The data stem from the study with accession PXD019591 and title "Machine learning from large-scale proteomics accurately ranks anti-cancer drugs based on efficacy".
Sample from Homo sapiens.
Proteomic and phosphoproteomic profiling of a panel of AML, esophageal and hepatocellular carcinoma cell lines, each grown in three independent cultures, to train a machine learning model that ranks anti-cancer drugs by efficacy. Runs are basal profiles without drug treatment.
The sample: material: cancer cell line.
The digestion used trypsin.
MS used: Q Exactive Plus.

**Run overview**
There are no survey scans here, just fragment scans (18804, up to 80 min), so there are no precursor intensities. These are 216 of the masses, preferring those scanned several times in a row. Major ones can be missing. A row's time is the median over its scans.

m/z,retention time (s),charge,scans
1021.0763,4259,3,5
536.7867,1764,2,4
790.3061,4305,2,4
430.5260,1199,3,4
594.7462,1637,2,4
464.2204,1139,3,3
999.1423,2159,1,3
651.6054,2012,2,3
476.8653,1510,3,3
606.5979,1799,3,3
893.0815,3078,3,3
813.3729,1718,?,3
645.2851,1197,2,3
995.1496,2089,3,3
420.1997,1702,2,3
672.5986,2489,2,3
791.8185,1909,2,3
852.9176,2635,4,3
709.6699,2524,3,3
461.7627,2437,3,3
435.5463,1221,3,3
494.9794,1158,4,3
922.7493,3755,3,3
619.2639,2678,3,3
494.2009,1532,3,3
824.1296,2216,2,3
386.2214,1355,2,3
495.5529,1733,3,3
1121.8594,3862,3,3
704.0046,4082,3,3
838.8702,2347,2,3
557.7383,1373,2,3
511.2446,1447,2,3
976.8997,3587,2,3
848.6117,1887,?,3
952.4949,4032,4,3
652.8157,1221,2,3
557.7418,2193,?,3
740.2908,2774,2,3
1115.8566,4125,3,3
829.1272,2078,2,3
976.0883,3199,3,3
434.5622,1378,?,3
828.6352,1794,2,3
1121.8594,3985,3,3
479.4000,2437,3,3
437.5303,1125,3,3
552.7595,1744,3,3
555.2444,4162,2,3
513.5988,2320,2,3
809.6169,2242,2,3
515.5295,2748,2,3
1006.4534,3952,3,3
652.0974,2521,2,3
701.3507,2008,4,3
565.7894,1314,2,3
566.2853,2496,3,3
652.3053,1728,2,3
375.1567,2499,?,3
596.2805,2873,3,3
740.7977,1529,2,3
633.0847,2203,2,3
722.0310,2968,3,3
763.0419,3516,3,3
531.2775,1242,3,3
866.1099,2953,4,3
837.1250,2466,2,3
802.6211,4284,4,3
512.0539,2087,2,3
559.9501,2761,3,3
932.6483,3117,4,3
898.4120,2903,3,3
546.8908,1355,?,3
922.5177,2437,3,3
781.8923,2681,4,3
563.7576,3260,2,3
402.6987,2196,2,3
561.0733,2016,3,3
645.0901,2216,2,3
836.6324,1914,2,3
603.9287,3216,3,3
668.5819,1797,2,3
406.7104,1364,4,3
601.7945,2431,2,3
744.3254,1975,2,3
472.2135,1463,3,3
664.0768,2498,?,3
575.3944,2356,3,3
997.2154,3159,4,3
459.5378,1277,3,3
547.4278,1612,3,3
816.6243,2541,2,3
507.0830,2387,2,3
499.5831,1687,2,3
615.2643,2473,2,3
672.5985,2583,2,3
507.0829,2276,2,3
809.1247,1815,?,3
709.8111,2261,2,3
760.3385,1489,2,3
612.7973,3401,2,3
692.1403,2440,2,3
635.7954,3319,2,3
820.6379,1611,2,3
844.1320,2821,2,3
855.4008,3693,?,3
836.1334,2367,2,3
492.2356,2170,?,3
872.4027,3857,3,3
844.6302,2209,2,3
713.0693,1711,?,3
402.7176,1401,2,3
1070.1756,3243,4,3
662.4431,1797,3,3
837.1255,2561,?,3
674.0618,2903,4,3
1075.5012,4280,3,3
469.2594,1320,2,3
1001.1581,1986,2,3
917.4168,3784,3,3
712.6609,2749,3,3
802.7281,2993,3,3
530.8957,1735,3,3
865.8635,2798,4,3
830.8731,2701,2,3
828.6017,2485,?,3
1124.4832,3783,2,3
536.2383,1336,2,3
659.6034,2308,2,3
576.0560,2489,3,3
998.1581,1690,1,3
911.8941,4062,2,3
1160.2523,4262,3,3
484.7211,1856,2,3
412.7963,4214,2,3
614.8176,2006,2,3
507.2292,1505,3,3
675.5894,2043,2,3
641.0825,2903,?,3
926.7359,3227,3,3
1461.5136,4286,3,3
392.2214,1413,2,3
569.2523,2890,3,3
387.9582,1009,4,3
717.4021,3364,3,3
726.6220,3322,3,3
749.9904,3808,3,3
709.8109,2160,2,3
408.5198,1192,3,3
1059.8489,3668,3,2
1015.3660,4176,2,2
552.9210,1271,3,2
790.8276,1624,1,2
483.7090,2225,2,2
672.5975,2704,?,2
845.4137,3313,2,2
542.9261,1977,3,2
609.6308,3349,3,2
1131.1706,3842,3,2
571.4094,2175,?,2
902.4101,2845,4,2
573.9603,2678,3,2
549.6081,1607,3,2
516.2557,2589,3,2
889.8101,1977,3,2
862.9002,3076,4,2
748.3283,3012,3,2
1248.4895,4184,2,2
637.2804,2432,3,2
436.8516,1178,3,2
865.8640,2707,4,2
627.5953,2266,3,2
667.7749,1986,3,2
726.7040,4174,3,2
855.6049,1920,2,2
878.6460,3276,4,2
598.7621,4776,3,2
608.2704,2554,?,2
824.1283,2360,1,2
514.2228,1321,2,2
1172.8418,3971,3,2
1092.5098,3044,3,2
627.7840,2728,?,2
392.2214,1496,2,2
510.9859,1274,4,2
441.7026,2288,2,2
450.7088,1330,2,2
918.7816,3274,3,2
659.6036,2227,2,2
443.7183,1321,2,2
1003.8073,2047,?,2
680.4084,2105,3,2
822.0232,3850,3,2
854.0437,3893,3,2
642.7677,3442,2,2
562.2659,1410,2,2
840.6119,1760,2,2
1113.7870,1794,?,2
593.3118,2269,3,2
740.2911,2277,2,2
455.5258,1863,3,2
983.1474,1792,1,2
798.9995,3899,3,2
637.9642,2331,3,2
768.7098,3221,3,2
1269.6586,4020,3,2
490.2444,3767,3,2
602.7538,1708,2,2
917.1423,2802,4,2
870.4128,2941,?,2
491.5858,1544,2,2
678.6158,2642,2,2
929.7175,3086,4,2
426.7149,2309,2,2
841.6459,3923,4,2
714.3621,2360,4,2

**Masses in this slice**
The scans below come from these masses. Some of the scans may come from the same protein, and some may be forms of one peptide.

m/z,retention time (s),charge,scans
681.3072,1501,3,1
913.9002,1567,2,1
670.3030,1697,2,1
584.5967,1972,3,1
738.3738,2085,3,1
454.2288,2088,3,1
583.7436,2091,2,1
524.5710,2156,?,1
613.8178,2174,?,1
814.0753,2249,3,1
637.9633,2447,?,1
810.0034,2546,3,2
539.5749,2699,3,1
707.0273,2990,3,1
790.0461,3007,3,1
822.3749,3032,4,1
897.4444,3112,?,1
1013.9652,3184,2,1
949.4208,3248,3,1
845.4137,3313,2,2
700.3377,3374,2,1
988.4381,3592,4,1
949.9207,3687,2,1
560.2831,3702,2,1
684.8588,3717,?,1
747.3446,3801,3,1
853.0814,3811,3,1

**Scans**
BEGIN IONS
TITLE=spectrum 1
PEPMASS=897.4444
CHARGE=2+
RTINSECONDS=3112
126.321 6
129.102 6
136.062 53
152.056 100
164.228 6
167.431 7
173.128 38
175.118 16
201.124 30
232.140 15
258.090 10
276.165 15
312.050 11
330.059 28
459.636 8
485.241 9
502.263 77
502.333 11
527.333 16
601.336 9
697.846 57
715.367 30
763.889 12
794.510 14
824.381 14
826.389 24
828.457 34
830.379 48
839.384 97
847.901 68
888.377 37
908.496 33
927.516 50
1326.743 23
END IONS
Proposed sequence: S[Phospho]TQAATQVVLNVPETR, 70% / ST[Phospho]QAATQVVLNVPETR, 25%
Too few site-determining ions to place the modification firmly.
From: Mitochondrial-processing peptidase subunit beta (PMPCB, O75439)
Identified fragments (best match):
175.118 y1
276.165 y2
485.241 y4-NH3
502.263 y4
601.336 y5
715.367 y6
828.457 y7
927.516 y8
1326.743 y12

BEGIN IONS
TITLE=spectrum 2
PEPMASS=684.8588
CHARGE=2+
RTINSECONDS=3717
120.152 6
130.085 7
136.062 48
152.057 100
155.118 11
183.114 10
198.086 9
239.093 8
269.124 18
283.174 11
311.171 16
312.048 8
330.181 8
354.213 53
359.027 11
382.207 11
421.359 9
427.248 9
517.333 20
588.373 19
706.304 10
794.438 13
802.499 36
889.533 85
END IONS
Proposed sequence: AGAS[Phospho]ISTLAGLSLK, 90%
From: Dynactin subunit 4 (DCTN4, Q9UJW0)
Identified fragments:
130.085 y1-NH3
269.124 b4-H3PO4
382.207 b5-H3PO4
517.333 y5
588.373 y6
802.499 y8
889.533 y9

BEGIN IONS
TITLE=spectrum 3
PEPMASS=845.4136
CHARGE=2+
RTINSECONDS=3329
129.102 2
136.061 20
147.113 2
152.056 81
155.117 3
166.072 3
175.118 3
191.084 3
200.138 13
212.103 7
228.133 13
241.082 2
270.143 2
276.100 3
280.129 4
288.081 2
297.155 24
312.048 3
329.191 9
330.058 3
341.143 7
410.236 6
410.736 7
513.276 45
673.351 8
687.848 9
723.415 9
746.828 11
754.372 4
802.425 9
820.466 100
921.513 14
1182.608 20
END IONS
Proposed sequence: NLS[Phospho]LSSSTPPLPSPGR, 98%
From: WAS/WASL-interacting protein family member 1 (WIPF1, O43516)
Identified fragments:
175.118 y1
200.138 a2
228.133 b2
297.155 b3-H3PO4
329.191 y3
410.236 b4-H3PO4
410.736 y8 2+
513.276 y5
723.415 y7
820.466 y8
921.513 y9
1182.608 y12

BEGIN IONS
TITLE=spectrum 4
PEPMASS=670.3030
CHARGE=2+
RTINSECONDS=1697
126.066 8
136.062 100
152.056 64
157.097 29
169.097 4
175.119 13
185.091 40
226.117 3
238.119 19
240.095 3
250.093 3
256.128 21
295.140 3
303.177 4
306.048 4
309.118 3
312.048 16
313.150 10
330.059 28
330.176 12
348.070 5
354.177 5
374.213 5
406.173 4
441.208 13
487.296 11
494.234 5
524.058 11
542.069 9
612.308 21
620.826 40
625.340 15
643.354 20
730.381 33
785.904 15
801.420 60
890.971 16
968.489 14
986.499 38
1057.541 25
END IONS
Proposed sequence: SPAGQASS[Phospho]SLAQR, 55% / SPAGQASSS[Phospho]LAQR, 25% / SPAGQAS[Phospho]SSLAQR, 15%
Too few site-determining ions to place the modification firmly.
From: Isoform 2 of Diacylglycerol kinase zeta (DGKZ, Q13574-1)
Identified fragments (best match):
157.097 a2
169.097 internal PA
175.119 y1
185.091 b2
226.117 internal PAG
238.119 b3-H2O
256.128 b3
295.140 b4-H2O
303.177 y2
313.150 b4
354.177 internal PAGQ
374.213 y3
406.173 y7-NH3 2+
441.208 b5
487.296 y4
494.234 b6-H2O
643.354 y6-H3PO4
730.381 y7-H3PO4
801.420 y8-H3PO4
986.499 y10-H3PO4
1057.541 y11-H3PO4

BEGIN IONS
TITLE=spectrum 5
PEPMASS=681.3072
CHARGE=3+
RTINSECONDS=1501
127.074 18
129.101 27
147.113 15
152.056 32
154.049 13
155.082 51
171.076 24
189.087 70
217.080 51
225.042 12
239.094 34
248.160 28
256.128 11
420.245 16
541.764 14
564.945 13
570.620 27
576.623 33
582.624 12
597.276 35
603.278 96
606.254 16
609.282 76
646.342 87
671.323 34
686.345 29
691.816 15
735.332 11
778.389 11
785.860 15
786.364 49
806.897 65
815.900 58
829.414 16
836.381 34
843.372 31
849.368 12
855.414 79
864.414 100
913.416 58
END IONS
Proposed sequence: SEPGTTSTQRPSS[Phospho]PETATK, 75% / SEPGTTSTQRPS[Phospho]SPETATK, 15% / SEPGTTST[Phospho]QRPSSPETATK, 5%
Too few site-determining ions to place the modification firmly.
From: Serine/arginine repetitive matrix protein 2 (SRRM2, Q9UQ35)
Identified fragments (best match):
129.101 y1-H2O
147.113 y1
189.087 a2
217.080 b2
248.160 y2
256.128 internal PGT
420.245 y4
609.282 y17 3+
646.342 y6
686.345 y13-H3PO4 2+
691.816 y12 2+
735.332 y13 2+
785.860 y14 2+
815.900 y16-H3PO4 2+
836.381 y15 2+
913.416 y17 2+

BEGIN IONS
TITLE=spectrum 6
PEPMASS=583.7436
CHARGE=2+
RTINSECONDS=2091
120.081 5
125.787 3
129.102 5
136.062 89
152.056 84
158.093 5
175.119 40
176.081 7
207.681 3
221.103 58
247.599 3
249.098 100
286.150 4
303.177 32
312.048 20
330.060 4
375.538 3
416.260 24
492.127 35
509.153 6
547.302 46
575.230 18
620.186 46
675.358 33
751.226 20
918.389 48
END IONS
Proposed sequence: [Gln->pyro-Glu]-QHY[Phospho]QMIQR, 99%
From: Isoform 2 of Diacylglycerol kinase zeta (DGKZ, Q13574-1) (or a close relative)
Identified fragments:
158.093 y1-NH3
175.119 y1
221.103 a2
249.098 b2
286.150 y2-NH3
303.177 y2
416.260 y3
492.127 b3
509.153 internal HY[Phospho]Q
547.302 y4
575.230 parent-NH3 2+
620.186 b4
675.358 y5
751.226 b5
918.389 y6

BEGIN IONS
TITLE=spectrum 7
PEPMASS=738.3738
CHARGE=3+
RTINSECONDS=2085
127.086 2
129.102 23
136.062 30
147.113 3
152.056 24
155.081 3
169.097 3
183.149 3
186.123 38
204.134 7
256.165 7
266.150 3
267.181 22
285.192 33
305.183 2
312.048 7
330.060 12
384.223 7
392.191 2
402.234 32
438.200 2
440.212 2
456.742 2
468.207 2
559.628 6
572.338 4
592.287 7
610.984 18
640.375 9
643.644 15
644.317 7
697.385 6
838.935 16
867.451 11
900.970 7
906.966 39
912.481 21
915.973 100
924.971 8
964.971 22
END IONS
Proposed sequence: GKVPGPGEGQQRPSS[Phospho]VGLPTGK, 55% / GKVPGPGEGQQRPS[Phospho]SVGLPTGK, 35%
Too few site-determining ions to place the modification firmly.
From: Isoform 2 of Diacylglycerol kinase zeta (DGKZ, Q13574-1)
Identified fragments (best match):
127.086 internal PG-CO
129.102 y1-H2O
147.113 y1
155.081 internal PG
169.097 b2-NH3
186.123 b2
204.134 y2
267.181 b3-H2O
285.192 b3
305.183 y3
384.223 y4-H2O
402.234 y4
438.200 internal PGPGE
572.338 y6
643.644 y19 3+
697.385 y14-H3PO4 2+
838.935 y17-H3PO4 2+
867.451 y18-H3PO4 2+
915.973 y19-H3PO4 2+
964.971 y19 2+

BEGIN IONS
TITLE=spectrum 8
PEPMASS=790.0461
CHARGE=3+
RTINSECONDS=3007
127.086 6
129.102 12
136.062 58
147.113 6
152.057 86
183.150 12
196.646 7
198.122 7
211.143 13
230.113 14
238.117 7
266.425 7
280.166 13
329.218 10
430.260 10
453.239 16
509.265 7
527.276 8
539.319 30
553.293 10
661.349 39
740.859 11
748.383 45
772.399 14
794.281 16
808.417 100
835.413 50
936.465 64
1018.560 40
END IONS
Proposed sequence: GPTGPPSTLPLSTQTSSGSSTLS[Phospho]K, 55% / GPTGPPSTLPLSTQTSSGSST[Phospho]LSK, 15% / GPTGPPSTLPLSTQTSSGSS[Phospho]TLSK, 10% / GPTGPPSTLPLSTQTSSGS[Phospho]STLSK, 10%
Too few site-determining ions to place the modification firmly.
From: Arf-GAP with SH3 domain, ANK repeat and PH domain-containing protein 1 (ASAP1, Q9ULH1)
Identified fragments (best match):
127.086 a2
129.102 y1-H2O
147.113 y1
183.150 internal LP-CO
211.143 internal LP
230.113 internal TQ
238.117 b3-H2O
329.218 y3-H3PO4
430.260 y4-H3PO4
661.349 y7-H3PO4
748.383 y8-H3PO4
808.417 b9
835.413 y9-H3PO4
936.465 y10-H3PO4
1018.560 b11

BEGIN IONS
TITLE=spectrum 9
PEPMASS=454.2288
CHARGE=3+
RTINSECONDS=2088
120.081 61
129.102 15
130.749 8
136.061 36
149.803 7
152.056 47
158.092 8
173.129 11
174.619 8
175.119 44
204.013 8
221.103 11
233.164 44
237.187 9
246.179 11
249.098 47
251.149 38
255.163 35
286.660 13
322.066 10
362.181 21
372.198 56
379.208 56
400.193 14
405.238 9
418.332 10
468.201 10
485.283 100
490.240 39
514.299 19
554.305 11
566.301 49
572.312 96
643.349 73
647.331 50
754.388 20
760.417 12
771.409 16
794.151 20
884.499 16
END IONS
Proposed sequence: RGTLSGAPAPPT[Phospho]R, 55% / QPRPSSQYNQR, 10%
Different peptides fit this precursor.
From: Kinesin-like protein KIFC1 (KIFC1, Q9BW19), if the peptide is right
Identified fragments (best match):
158.092 b3 2+
175.119 y1
286.660 b6 2+
554.305 b6-H2O
572.312 b6
643.349 b7

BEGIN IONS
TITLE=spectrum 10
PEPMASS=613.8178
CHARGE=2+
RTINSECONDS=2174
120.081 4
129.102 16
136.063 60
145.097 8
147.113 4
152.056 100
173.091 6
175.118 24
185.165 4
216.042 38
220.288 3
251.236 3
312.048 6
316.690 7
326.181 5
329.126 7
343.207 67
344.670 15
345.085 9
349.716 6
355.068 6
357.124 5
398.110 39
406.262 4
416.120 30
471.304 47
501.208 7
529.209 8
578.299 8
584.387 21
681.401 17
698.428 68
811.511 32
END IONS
Proposed sequence: ATY[Phospho]INLKPAR, 98%
From: CUE domain-containing protein 2 (CUEDC2, Q9H467)
Identified fragments:
145.097 a2
173.091 b2
175.118 y1
216.042 Y(ph) immonium
326.181 y3-NH3
343.207 y3
345.085 internal TY[Phospho]
349.716 y6 2+
398.110 b3-H2O
406.262 y7 2+
416.120 b3
471.304 y4
501.208 a4
529.209 b4
578.299 y9 2+
584.387 y5
681.401 y6-NH3
698.428 y6
811.511 y7

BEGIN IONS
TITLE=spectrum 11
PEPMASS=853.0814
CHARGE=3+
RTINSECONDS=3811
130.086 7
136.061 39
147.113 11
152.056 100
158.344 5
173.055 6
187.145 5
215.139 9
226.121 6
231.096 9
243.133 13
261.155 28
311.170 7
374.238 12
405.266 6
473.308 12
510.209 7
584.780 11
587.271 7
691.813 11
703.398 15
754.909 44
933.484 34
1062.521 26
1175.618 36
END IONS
Proposed sequence: LTQTS[Phospho]STEQLNVLETETEVLNK, 30% / LTQTSS[Phospho]TEQLNVLETETEVLNK, 25% / LTQT[Phospho]SSTEQLNVLETETEVLNK, 20% / LTQTSST[Phospho]EQLNVLETETEVLNK, 15%
Too few site-determining ions to place the modification firmly.
From: WD repeat-containing protein 44 (WDR44, Q5JSH3)
Identified fragments (best match):
130.086 y1-NH3
147.113 y1
187.145 a2
215.139 b2
231.096 internal TE
243.133 internal LE
261.155 y2
374.238 y3
473.308 y4
703.398 y6
933.484 y8
1062.521 y9
1175.618 y10

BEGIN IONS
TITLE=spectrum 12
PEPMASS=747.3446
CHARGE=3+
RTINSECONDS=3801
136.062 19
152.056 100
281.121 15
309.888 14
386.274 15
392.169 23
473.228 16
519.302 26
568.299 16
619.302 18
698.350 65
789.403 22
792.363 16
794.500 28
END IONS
Proposed sequence: NPSIVGVLC[Carbamidomethyl]TDS[Phospho]QGLNLGC[Carbamidomethyl]R, 30% / NPS[Phospho]IVGVLC[Carbamidomethyl]TDSQGLNLGC[Carbamidomethyl]R, 15% / NPSIVGVLC[Carbamidomethyl]T[Phospho]DSQGLNLGC[Carbamidomethyl]R, 15%
Too few site-determining ions to place the modification firmly.
From: Ragulator complex protein LAMTOR5 (LAMTOR5, O43504), if the peptide is right
Identified fragments (best match):
281.121 b3-H2O
392.169 y3
568.299 b6
619.302 y5
789.403 y7

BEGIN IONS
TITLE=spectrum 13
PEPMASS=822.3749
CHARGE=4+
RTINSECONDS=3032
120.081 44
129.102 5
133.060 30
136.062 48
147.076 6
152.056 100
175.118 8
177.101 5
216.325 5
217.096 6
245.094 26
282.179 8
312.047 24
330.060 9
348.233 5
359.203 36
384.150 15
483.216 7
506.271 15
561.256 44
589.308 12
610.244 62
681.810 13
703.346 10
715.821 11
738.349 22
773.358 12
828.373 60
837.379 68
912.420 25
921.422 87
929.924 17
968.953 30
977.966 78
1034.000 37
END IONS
Proposed sequence: ENDEDDVHQRPLPQPALLPM[Oxidation]SSNT[Phospho]FPSR, 65% / ENDEDDVHQRPLPQPALLPM[Oxidation]S[Phospho]SNTFPSR, 10% / ENDEDDVHQRPLPQPALLPM[Oxidation]SS[Phospho]NTFPSR, 10%
Too few site-determining ions to place the modification firmly.
From: Lymphocyte cytosolic protein 2 (LCP2, Q13094)
Identified fragments (best match):
120.081 F immonium
175.118 y1
245.094 internal PM[Oxidation]
282.179 internal PAL
359.203 y3
506.271 y4
561.256 y10-H3PO4 2+
589.308 y5-H3PO4
610.244 y10 2+
703.346 y6-H3PO4
715.821 b12-H2O 2+
828.373 b14-H2O 2+
837.379 b14 2+
912.420 b16-H2O 2+
921.422 b16 2+
968.953 b17-H2O 2+
977.966 b17 2+

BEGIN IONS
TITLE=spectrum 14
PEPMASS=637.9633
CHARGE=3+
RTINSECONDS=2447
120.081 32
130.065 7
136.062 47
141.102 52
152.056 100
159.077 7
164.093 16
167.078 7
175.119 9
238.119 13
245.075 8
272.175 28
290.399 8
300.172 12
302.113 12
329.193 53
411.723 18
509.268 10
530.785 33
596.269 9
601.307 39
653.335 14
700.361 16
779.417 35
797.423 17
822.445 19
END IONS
Proposed sequence: IWDPTPSHTPAGAAT[Phospho]PGR, 50% / IWDPTPSHT[Phospho]PAGAATPGR, 35%
Too few site-determining ions to place the modification firmly.
From: Splicing factor 3B subunit 1 (SF3B1, O75533)
Identified fragments (best match):
175.119 y1
272.175 a2
300.172 b2
329.193 y3
509.268 y11-H3PO4 2+
601.307 y13-H3PO4 2+
700.361 y15-H3PO4 2+
779.417 y9-H3PO4

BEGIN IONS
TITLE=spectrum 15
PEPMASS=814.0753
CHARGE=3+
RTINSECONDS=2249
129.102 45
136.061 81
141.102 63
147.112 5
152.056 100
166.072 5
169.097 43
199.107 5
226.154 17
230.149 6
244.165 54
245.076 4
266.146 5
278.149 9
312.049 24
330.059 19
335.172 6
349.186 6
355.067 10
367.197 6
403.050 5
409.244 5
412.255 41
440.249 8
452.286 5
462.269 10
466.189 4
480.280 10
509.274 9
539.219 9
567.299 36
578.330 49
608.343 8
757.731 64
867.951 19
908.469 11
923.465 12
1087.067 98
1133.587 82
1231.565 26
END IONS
Proposed sequence: APPTLQAETATKPQATSAPS[Phospho]PAPK, 80%
From: Nuclear envelope pore membrane protein POM 121 (POM121, Q96HA1) (or a close relative), if the peptide is right
Identified fragments:
129.102 y1-H2O
141.102 a2
147.112 y1
169.097 b2
199.107 internal PT
226.154 y2-H2O
230.149 internal TK
244.165 y2
266.146 b3
349.186 b4-H2O
367.197 b4
409.244 internal PPTL
412.255 y4
440.249 internal PTLQ
452.286 a5
462.269 b5-H2O
480.280 b5
567.299 y12-H3PO4 2+
578.330 y6-H3PO4
608.343 b6
867.951 y18-H3PO4 2+
1133.587 y12-H3PO4
1231.565 y12

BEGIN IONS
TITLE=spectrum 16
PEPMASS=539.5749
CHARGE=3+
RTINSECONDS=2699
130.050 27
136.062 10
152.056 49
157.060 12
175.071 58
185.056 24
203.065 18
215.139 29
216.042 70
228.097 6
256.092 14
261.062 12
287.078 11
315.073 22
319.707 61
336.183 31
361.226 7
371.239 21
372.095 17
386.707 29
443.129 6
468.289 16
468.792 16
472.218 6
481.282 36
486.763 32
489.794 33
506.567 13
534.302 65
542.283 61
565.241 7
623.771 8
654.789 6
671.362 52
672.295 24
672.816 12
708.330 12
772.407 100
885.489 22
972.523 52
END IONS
Proposed sequence: unknown

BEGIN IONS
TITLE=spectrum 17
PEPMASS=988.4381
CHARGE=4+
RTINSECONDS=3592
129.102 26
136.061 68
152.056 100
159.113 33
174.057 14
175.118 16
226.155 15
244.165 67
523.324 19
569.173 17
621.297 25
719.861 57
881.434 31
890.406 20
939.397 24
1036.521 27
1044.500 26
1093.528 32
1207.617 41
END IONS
Proposed sequence: [Acetyl]-MESADFY[Phospho]EAEPRPPMSSHLQSPPHAPSSAAFGFPR, 25% / [Acetyl]-MESADFYEAEPRPPMSSHLQS[Phospho]PPHAPSSAAFGFPR, 20% / [Acetyl]-MES[Phospho]ADFYEAEPRPPMSSHLQSPPHAPSSAAFGFPR, 5% / [Acetyl]-MESADFYEAEPRPPMSS[Phospho]HLQSPPHAPSSAAFGFPR, 5%
Too few site-determining ions to place the modification firmly.
From: CCAAT/enhancer-binding protein alpha (CEBPA, P49715), if the peptide is right
Identified fragments (best match):
174.057 b1
175.118 y1
719.861 y14 2+
1036.521 y10

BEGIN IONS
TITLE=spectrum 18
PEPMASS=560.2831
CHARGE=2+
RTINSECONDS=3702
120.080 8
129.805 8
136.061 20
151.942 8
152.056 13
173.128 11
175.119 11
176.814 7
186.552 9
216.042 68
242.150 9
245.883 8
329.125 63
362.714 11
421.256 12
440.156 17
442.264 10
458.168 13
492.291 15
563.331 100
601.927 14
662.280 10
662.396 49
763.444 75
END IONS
Proposed sequence: Y[Phospho]LTVAAVFR, 99%
From: Tubulin beta chain (TUBB, P07437) (or a close relative)
Identified fragments:
120.080 F immonium
175.119 y1
216.042 a1
242.150 internal VAA
329.125 a2
421.256 y3
440.156 b3-H2O
458.168 b3
492.291 y4
563.331 y5
662.396 y6
763.444 y7

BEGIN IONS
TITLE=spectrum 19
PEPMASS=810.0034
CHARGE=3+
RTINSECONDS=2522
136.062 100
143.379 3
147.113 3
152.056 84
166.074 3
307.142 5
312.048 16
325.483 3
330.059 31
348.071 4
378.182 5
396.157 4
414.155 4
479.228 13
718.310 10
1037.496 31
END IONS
Proposed sequence: GGS[Phospho]YTQAASSDSAQGSDVSLTAC[Carbamidomethyl]K, 30% / GGSYT[Phospho]QAASSDSAQGSDVSLTAC[Carbamidomethyl]K, 20% / GGSYTQAASSDS[Phospho]AQGSDVSLTAC[Carbamidomethyl]K, 15% / GGSYTQAASS[Phospho]DSAQGSDVSLTAC[Carbamidomethyl]K, 10%
Too few site-determining ions to place the modification firmly.
From: HLA class I histocompatibility antigen, A alpha chain (HLA-A, P04439), if the peptide is right
Identified fragments (best match):
147.113 y1
307.142 y2
378.182 y3
479.228 y4
718.310 b8-H3PO4
1037.496 y10

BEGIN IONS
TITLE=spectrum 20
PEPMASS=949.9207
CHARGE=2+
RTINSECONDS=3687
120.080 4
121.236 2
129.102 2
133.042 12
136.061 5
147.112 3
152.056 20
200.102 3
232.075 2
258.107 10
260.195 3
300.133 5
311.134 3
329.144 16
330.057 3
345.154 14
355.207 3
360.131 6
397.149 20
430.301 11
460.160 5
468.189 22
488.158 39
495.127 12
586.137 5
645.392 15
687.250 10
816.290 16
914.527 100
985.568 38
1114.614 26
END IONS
Proposed sequence: [Gln->pyro-Glu]-QS[Phospho]FC[Carbamidomethyl]AQEAPTASQGLLK, 99%
From: TBC1 domain family member 9B (TBC1D9B, Q66K14)
Identified fragments:
120.080 F immonium
129.102 y1-H2O
133.042 C(cam) immonium
147.112 y1
200.102 internal AQ
232.075 internal C[Carbamidomethyl]A
258.107 internal QE
260.195 y2
311.134 internal AQE-H2O
329.144 internal AQE
360.131 internal C[Carbamidomethyl]AQ
430.301 y4
488.158 b4-H3PO4
586.137 b4
645.392 y6
687.250 b6-H3PO4
816.290 b7-H3PO4
914.527 y9
985.568 y10
1114.614 y11

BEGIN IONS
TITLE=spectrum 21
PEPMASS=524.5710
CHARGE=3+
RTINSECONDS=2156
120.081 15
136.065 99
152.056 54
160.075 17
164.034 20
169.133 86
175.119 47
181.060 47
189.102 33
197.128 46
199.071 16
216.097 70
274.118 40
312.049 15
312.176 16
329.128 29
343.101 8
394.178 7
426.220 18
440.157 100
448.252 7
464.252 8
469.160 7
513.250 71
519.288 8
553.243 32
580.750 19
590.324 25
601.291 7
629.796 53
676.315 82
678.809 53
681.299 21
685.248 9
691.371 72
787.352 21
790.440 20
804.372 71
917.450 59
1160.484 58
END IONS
Proposed sequence: SQPVY[Phospho]IQYSNHR, 99%
From: Polypyrimidine tract-binding protein 3 (PTBP3, O95758)
Identified fragments:
169.133 internal PV-CO
175.119 y1
197.128 internal PV
199.071 b2-NH3
216.097 b2
312.176 y2
394.178 y6-NH3 2+
426.220 y3
440.157 internal PVY[Phospho]
513.250 y4
553.243 internal PVY[Phospho]I
580.750 y8 2+
676.315 y5
678.809 y10 2+
681.299 internal PVY[Phospho]IQ
787.352 y6-NH3
804.372 y6
917.450 y7
1160.484 y8

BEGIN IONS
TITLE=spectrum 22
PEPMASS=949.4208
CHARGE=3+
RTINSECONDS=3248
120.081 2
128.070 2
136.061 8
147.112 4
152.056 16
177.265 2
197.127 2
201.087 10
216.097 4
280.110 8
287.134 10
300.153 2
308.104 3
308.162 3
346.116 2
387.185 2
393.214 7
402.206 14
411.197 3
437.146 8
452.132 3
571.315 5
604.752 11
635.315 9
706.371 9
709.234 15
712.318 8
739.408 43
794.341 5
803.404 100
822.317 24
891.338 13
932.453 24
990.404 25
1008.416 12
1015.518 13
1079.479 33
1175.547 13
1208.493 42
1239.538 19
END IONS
Proposed sequence: AY[Phospho]HEQLSVAEITNAC[Carbamidomethyl]FEPANQM[Oxidation]VK, 90%
From: Tubulin alpha-1B chain (TUBA1B, P68363) (or a close relative)
Identified fragments:
120.081 F immonium
147.112 y1
201.087 internal AE
216.097 internal TN
280.110 internal C[Carbamidomethyl]F-CO
287.134 internal TNA
300.153 internal VAE
308.104 internal C[Carbamidomethyl]F
346.116 b5-H2O 2+
387.185 internal SVAE
393.214 y3
402.206 y7 2+
411.197 internal PANQ
437.146 internal C[Carbamidomethyl]FE
452.132 b3
571.315 y5-CH4SO
604.752 b10 2+
635.315 y5
709.234 b5
739.408 y7-CH4SO
803.404 y7
822.317 b6
891.338 b7-H2O
932.453 y8
990.404 b8-H2O
1008.416 b8
1015.518 y9-CH4SO
1175.547 y10-CH4SO
1208.493 b10
1239.538 y10

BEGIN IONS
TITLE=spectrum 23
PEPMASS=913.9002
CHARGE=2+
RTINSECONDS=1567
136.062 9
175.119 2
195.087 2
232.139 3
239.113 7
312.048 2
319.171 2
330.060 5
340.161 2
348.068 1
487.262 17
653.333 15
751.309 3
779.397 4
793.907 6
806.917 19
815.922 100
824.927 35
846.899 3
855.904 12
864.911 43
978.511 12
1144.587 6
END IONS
Proposed sequence: THTTALAGRS[Phospho]PS[Phospho]PASGR, 85% / THTT[Phospho]ALAGRSPS[Phospho]PASGR, 5%
Too few site-determining ions to place the modification firmly.
From: Serine/arginine repetitive matrix protein 2 (SRRM2, Q9UQ35)
Identified fragments (best match):
175.119 y1
232.139 y2
239.113 b2
319.171 y3
340.161 b3
487.262 y5
653.333 y7-H3PO4
751.309 y7
864.911 parent-H3PO4 2+
978.511 b10-H3PO4

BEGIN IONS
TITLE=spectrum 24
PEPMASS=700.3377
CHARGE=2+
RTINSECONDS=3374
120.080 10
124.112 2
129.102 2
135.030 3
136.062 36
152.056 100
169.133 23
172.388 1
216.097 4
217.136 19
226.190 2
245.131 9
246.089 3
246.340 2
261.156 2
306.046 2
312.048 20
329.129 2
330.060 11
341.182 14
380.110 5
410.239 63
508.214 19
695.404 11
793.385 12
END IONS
Proposed sequence: IMNTFSVVPS[Phospho]PK, 90%
From: Tubulin beta chain (TUBB, P07437) (or a close relative)
Identified fragments:
120.080 F immonium
129.102 y1-H2O
217.136 a2
245.131 b2
410.239 y4-H3PO4
508.214 y4
695.404 y7-H3PO4
793.385 b7

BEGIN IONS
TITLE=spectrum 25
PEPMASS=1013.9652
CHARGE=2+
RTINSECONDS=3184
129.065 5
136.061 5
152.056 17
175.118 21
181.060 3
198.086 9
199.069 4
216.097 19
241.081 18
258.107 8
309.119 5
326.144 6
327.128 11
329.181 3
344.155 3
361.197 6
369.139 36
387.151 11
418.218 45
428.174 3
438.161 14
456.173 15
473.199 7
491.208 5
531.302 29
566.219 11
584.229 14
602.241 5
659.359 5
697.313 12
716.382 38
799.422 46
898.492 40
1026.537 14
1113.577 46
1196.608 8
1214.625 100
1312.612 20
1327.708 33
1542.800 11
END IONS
Proposed sequence: EEQSQITSQVT[Phospho]GQIGWR, 99%
From: AP-2 complex subunit mu (AP2M1, Q96CW1)
Identified fragments:
175.118 y1
198.086 internal QS-H2O
216.097 internal QS
241.081 b2-H2O
258.107 internal EQ
326.144 internal QSQ-H2O
329.181 internal SQI
344.155 internal QSQ
361.197 y2
369.139 b3-H2O
387.151 b3
418.218 y3
456.173 b4-H2O
473.199 internal EQSQ
531.302 y4
584.229 b5-H2O
602.241 b5
659.359 y5
697.313 b6-H2O
716.382 y6
799.422 y7-H3PO4
898.492 y8-H3PO4
1026.537 y9-H3PO4
1113.577 y10-H3PO4
1214.625 y11-H3PO4
1312.612 y11
1327.708 y12-H3PO4
1542.800 y14-H3PO4

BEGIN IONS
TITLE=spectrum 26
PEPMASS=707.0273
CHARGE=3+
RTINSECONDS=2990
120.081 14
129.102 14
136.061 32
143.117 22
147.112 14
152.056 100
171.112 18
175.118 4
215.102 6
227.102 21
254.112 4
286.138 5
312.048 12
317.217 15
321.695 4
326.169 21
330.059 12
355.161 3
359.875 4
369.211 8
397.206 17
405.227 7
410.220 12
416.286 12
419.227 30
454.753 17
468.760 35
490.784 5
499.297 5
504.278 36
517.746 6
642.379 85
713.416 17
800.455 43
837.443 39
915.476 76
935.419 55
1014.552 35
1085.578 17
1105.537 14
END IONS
Proposed sequence: S[Phospho]PSSKPSLAVAVDSAPEVAVK, 70% / SPSSKPS[Phospho]LAVAVDSAPEVAVK, 10% / SPS[Phospho]SKPSLAVAVDSAPEVAVK, 10% / SPSS[Phospho]KPSLAVAVDSAPEVAVK, 5%
Too few site-determining ions to place the modification firmly.
From: Pre-mRNA-processing factor 17 (CDC40, O60508)
Identified fragments (best match):
129.102 y1-H2O
143.117 internal AV-CO
147.112 y1
171.112 internal AV
215.102 internal VD
227.102 internal PE
254.112 b3-H3PO4
286.138 internal AVD
317.217 y3
321.695 y6 2+
326.169 internal PEV
369.211 internal PSLA
397.206 internal APEV
416.286 y4
419.227 b9-H3PO4 2+
468.760 b10-H3PO4 2+
504.278 b11-H3PO4 2+
517.746 b10 2+
642.379 y6
713.416 y7
800.455 y8
837.443 b9-H3PO4
915.476 y9
935.419 b9
1014.552 y10
1085.578 y11
1105.537 b11

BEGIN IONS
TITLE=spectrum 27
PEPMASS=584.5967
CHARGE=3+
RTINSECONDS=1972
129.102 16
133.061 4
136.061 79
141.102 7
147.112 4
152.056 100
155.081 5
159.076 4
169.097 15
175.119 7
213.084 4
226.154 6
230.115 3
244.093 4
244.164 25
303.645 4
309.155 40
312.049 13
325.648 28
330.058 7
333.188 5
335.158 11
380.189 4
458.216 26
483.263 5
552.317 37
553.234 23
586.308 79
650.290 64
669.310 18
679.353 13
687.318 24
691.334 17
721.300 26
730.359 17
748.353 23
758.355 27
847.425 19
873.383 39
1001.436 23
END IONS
Proposed sequence: RWDQTADQTPGAT[Phospho]PK, 99%
From: Splicing factor 3B subunit 1 (SF3B1, O75533)
Identified fragments:
129.102 y1-H2O
147.112 y1
226.154 y2-H2O
244.164 y2
325.648 y6 2+
335.158 b5-H2O 2+
458.216 b3
552.317 y6-H3PO4
553.234 y5
650.290 y6
669.310 b5-H2O
687.318 b5
730.359 a6
758.355 b6
873.383 b7
1001.436 b8

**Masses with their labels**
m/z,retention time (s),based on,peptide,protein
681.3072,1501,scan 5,SEPGTTSTQRPSS[Phospho]PETATK (site uncertain),SRRM2
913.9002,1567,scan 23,THTTALAGRS[Phospho]PS[Phospho]PASGR (site uncertain),SRRM2
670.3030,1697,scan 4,SPAGQASS[Phospho]SLAQR (site uncertain),DGKZ
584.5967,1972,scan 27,RWDQTADQTPGAT[Phospho]PK,SF3B1
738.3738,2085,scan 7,GKVPGPGEGQQRPSS[Phospho]VGLPTGK (site uncertain),DGKZ
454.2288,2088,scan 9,RGTLSGAPAPPT[Phospho]R (uncertain),"KIFC1, if the peptide is right"
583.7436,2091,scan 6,[Gln->pyro-Glu]-QHY[Phospho]QMIQR,DGKZ (or a close relative)
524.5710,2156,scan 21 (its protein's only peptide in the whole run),SQPVY[Phospho]IQYSNHR,PTBP3 (rests on one peptide)
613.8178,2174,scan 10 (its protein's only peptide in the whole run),ATY[Phospho]INLKPAR,CUEDC2 (rests on one peptide)
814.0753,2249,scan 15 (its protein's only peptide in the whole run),APPTLQAETATKPQATSAPS[Phospho]PAPK (uncertain),"POM121 (or a close relative), if the peptide is right (rests on one peptide)"
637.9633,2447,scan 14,IWDPTPSHTPAGAAT[Phospho]PGR (site uncertain),SF3B1
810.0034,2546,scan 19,GGS[Phospho]YTQAASSDSAQGSDVSLTAC[Carbamidomethyl]K (only a guess),"HLA-A, if the peptide is right"
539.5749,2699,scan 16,unlabelled,-
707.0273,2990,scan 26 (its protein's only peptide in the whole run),S[Phospho]PSSKPSLAVAVDSAPEVAVK (site uncertain),CDC40 (rests on one peptide)
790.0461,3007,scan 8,GPTGPPSTLPLSTQTSSGSSTLS[Phospho]K (site uncertain),ASAP1
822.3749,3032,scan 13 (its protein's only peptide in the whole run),ENDEDDVHQRPLPQPALLPM[Oxidation]SSNT[Phospho]FPSR (site uncertain),LCP2 (rests on one peptide)
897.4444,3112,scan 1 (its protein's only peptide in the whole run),S[Phospho]TQAATQVVLNVPETR (site uncertain),PMPCB (rests on one peptide)
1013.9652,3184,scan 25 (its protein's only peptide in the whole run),EEQSQITSQVT[Phospho]GQIGWR,AP2M1 (rests on one peptide)
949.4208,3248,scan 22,AY[Phospho]HEQLSVAEITNAC[Carbamidomethyl]FEPANQM[Oxidation]VK,TUBA1B (or a close relative)
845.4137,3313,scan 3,NLS[Phospho]LSSSTPPLPSPGR,WIPF1
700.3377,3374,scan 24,IMNTFSVVPS[Phospho]PK,TUBB (or a close relative)
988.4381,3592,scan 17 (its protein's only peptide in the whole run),[Acetyl]-MESADFY[Phospho]EAEPRPPMSSHLQSPPHAPSSAAFGFPR (only a guess),"CEBPA, if the peptide is right (rests on one peptide)"
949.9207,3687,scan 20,[Gln->pyro-Glu]-QS[Phospho]FC[Carbamidomethyl]AQEAPTASQGLLK,TBC1D9B
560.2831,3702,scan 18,Y[Phospho]LTVAAVFR,TUBB (or a close relative)
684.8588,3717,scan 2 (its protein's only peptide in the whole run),AGAS[Phospho]ISTLAGLSLK,DCTN4 (rests on one peptide)
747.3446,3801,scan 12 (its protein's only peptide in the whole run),NPSIVGVLC[Carbamidomethyl]TDS[Phospho]QGLNLGC[Carbamidomethyl]R (only a guess),"LAMTOR5, if the peptide is right (rests on one peptide)"
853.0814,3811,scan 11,LTQTS[Phospho]STEQLNVLETETEVLNK (site uncertain),WDR44

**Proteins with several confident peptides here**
- Scans 4, 6 and 7: 3 peptides of Isoform 2 of Diacylglycerol kinase zeta (DGKZ, Q13574-1). These scans cover residues 11-32, 37-49 and 1103-1110 of its 1117 residues. 1 of the peptides could also come from a close relative.
- Scans 5 and 23: 2 peptides of Serine/arginine repetitive matrix protein 2 (SRRM2, Q9UQ35). These scans cover residues 286-302 and 311-329 of its 2752 residues.
- Scans 14 and 27: 2 peptides of Splicing factor 3B subunit 1 (SF3B1, O75533). These scans cover residues 199-213 and 253-270 of its 1304 residues.
- Scans 18 and 24: 2 peptides of Tubulin beta chain (TUBB, P07437). These scans cover residues 163-174 and 310-318 of its 444 residues. Each could also come from a close relative.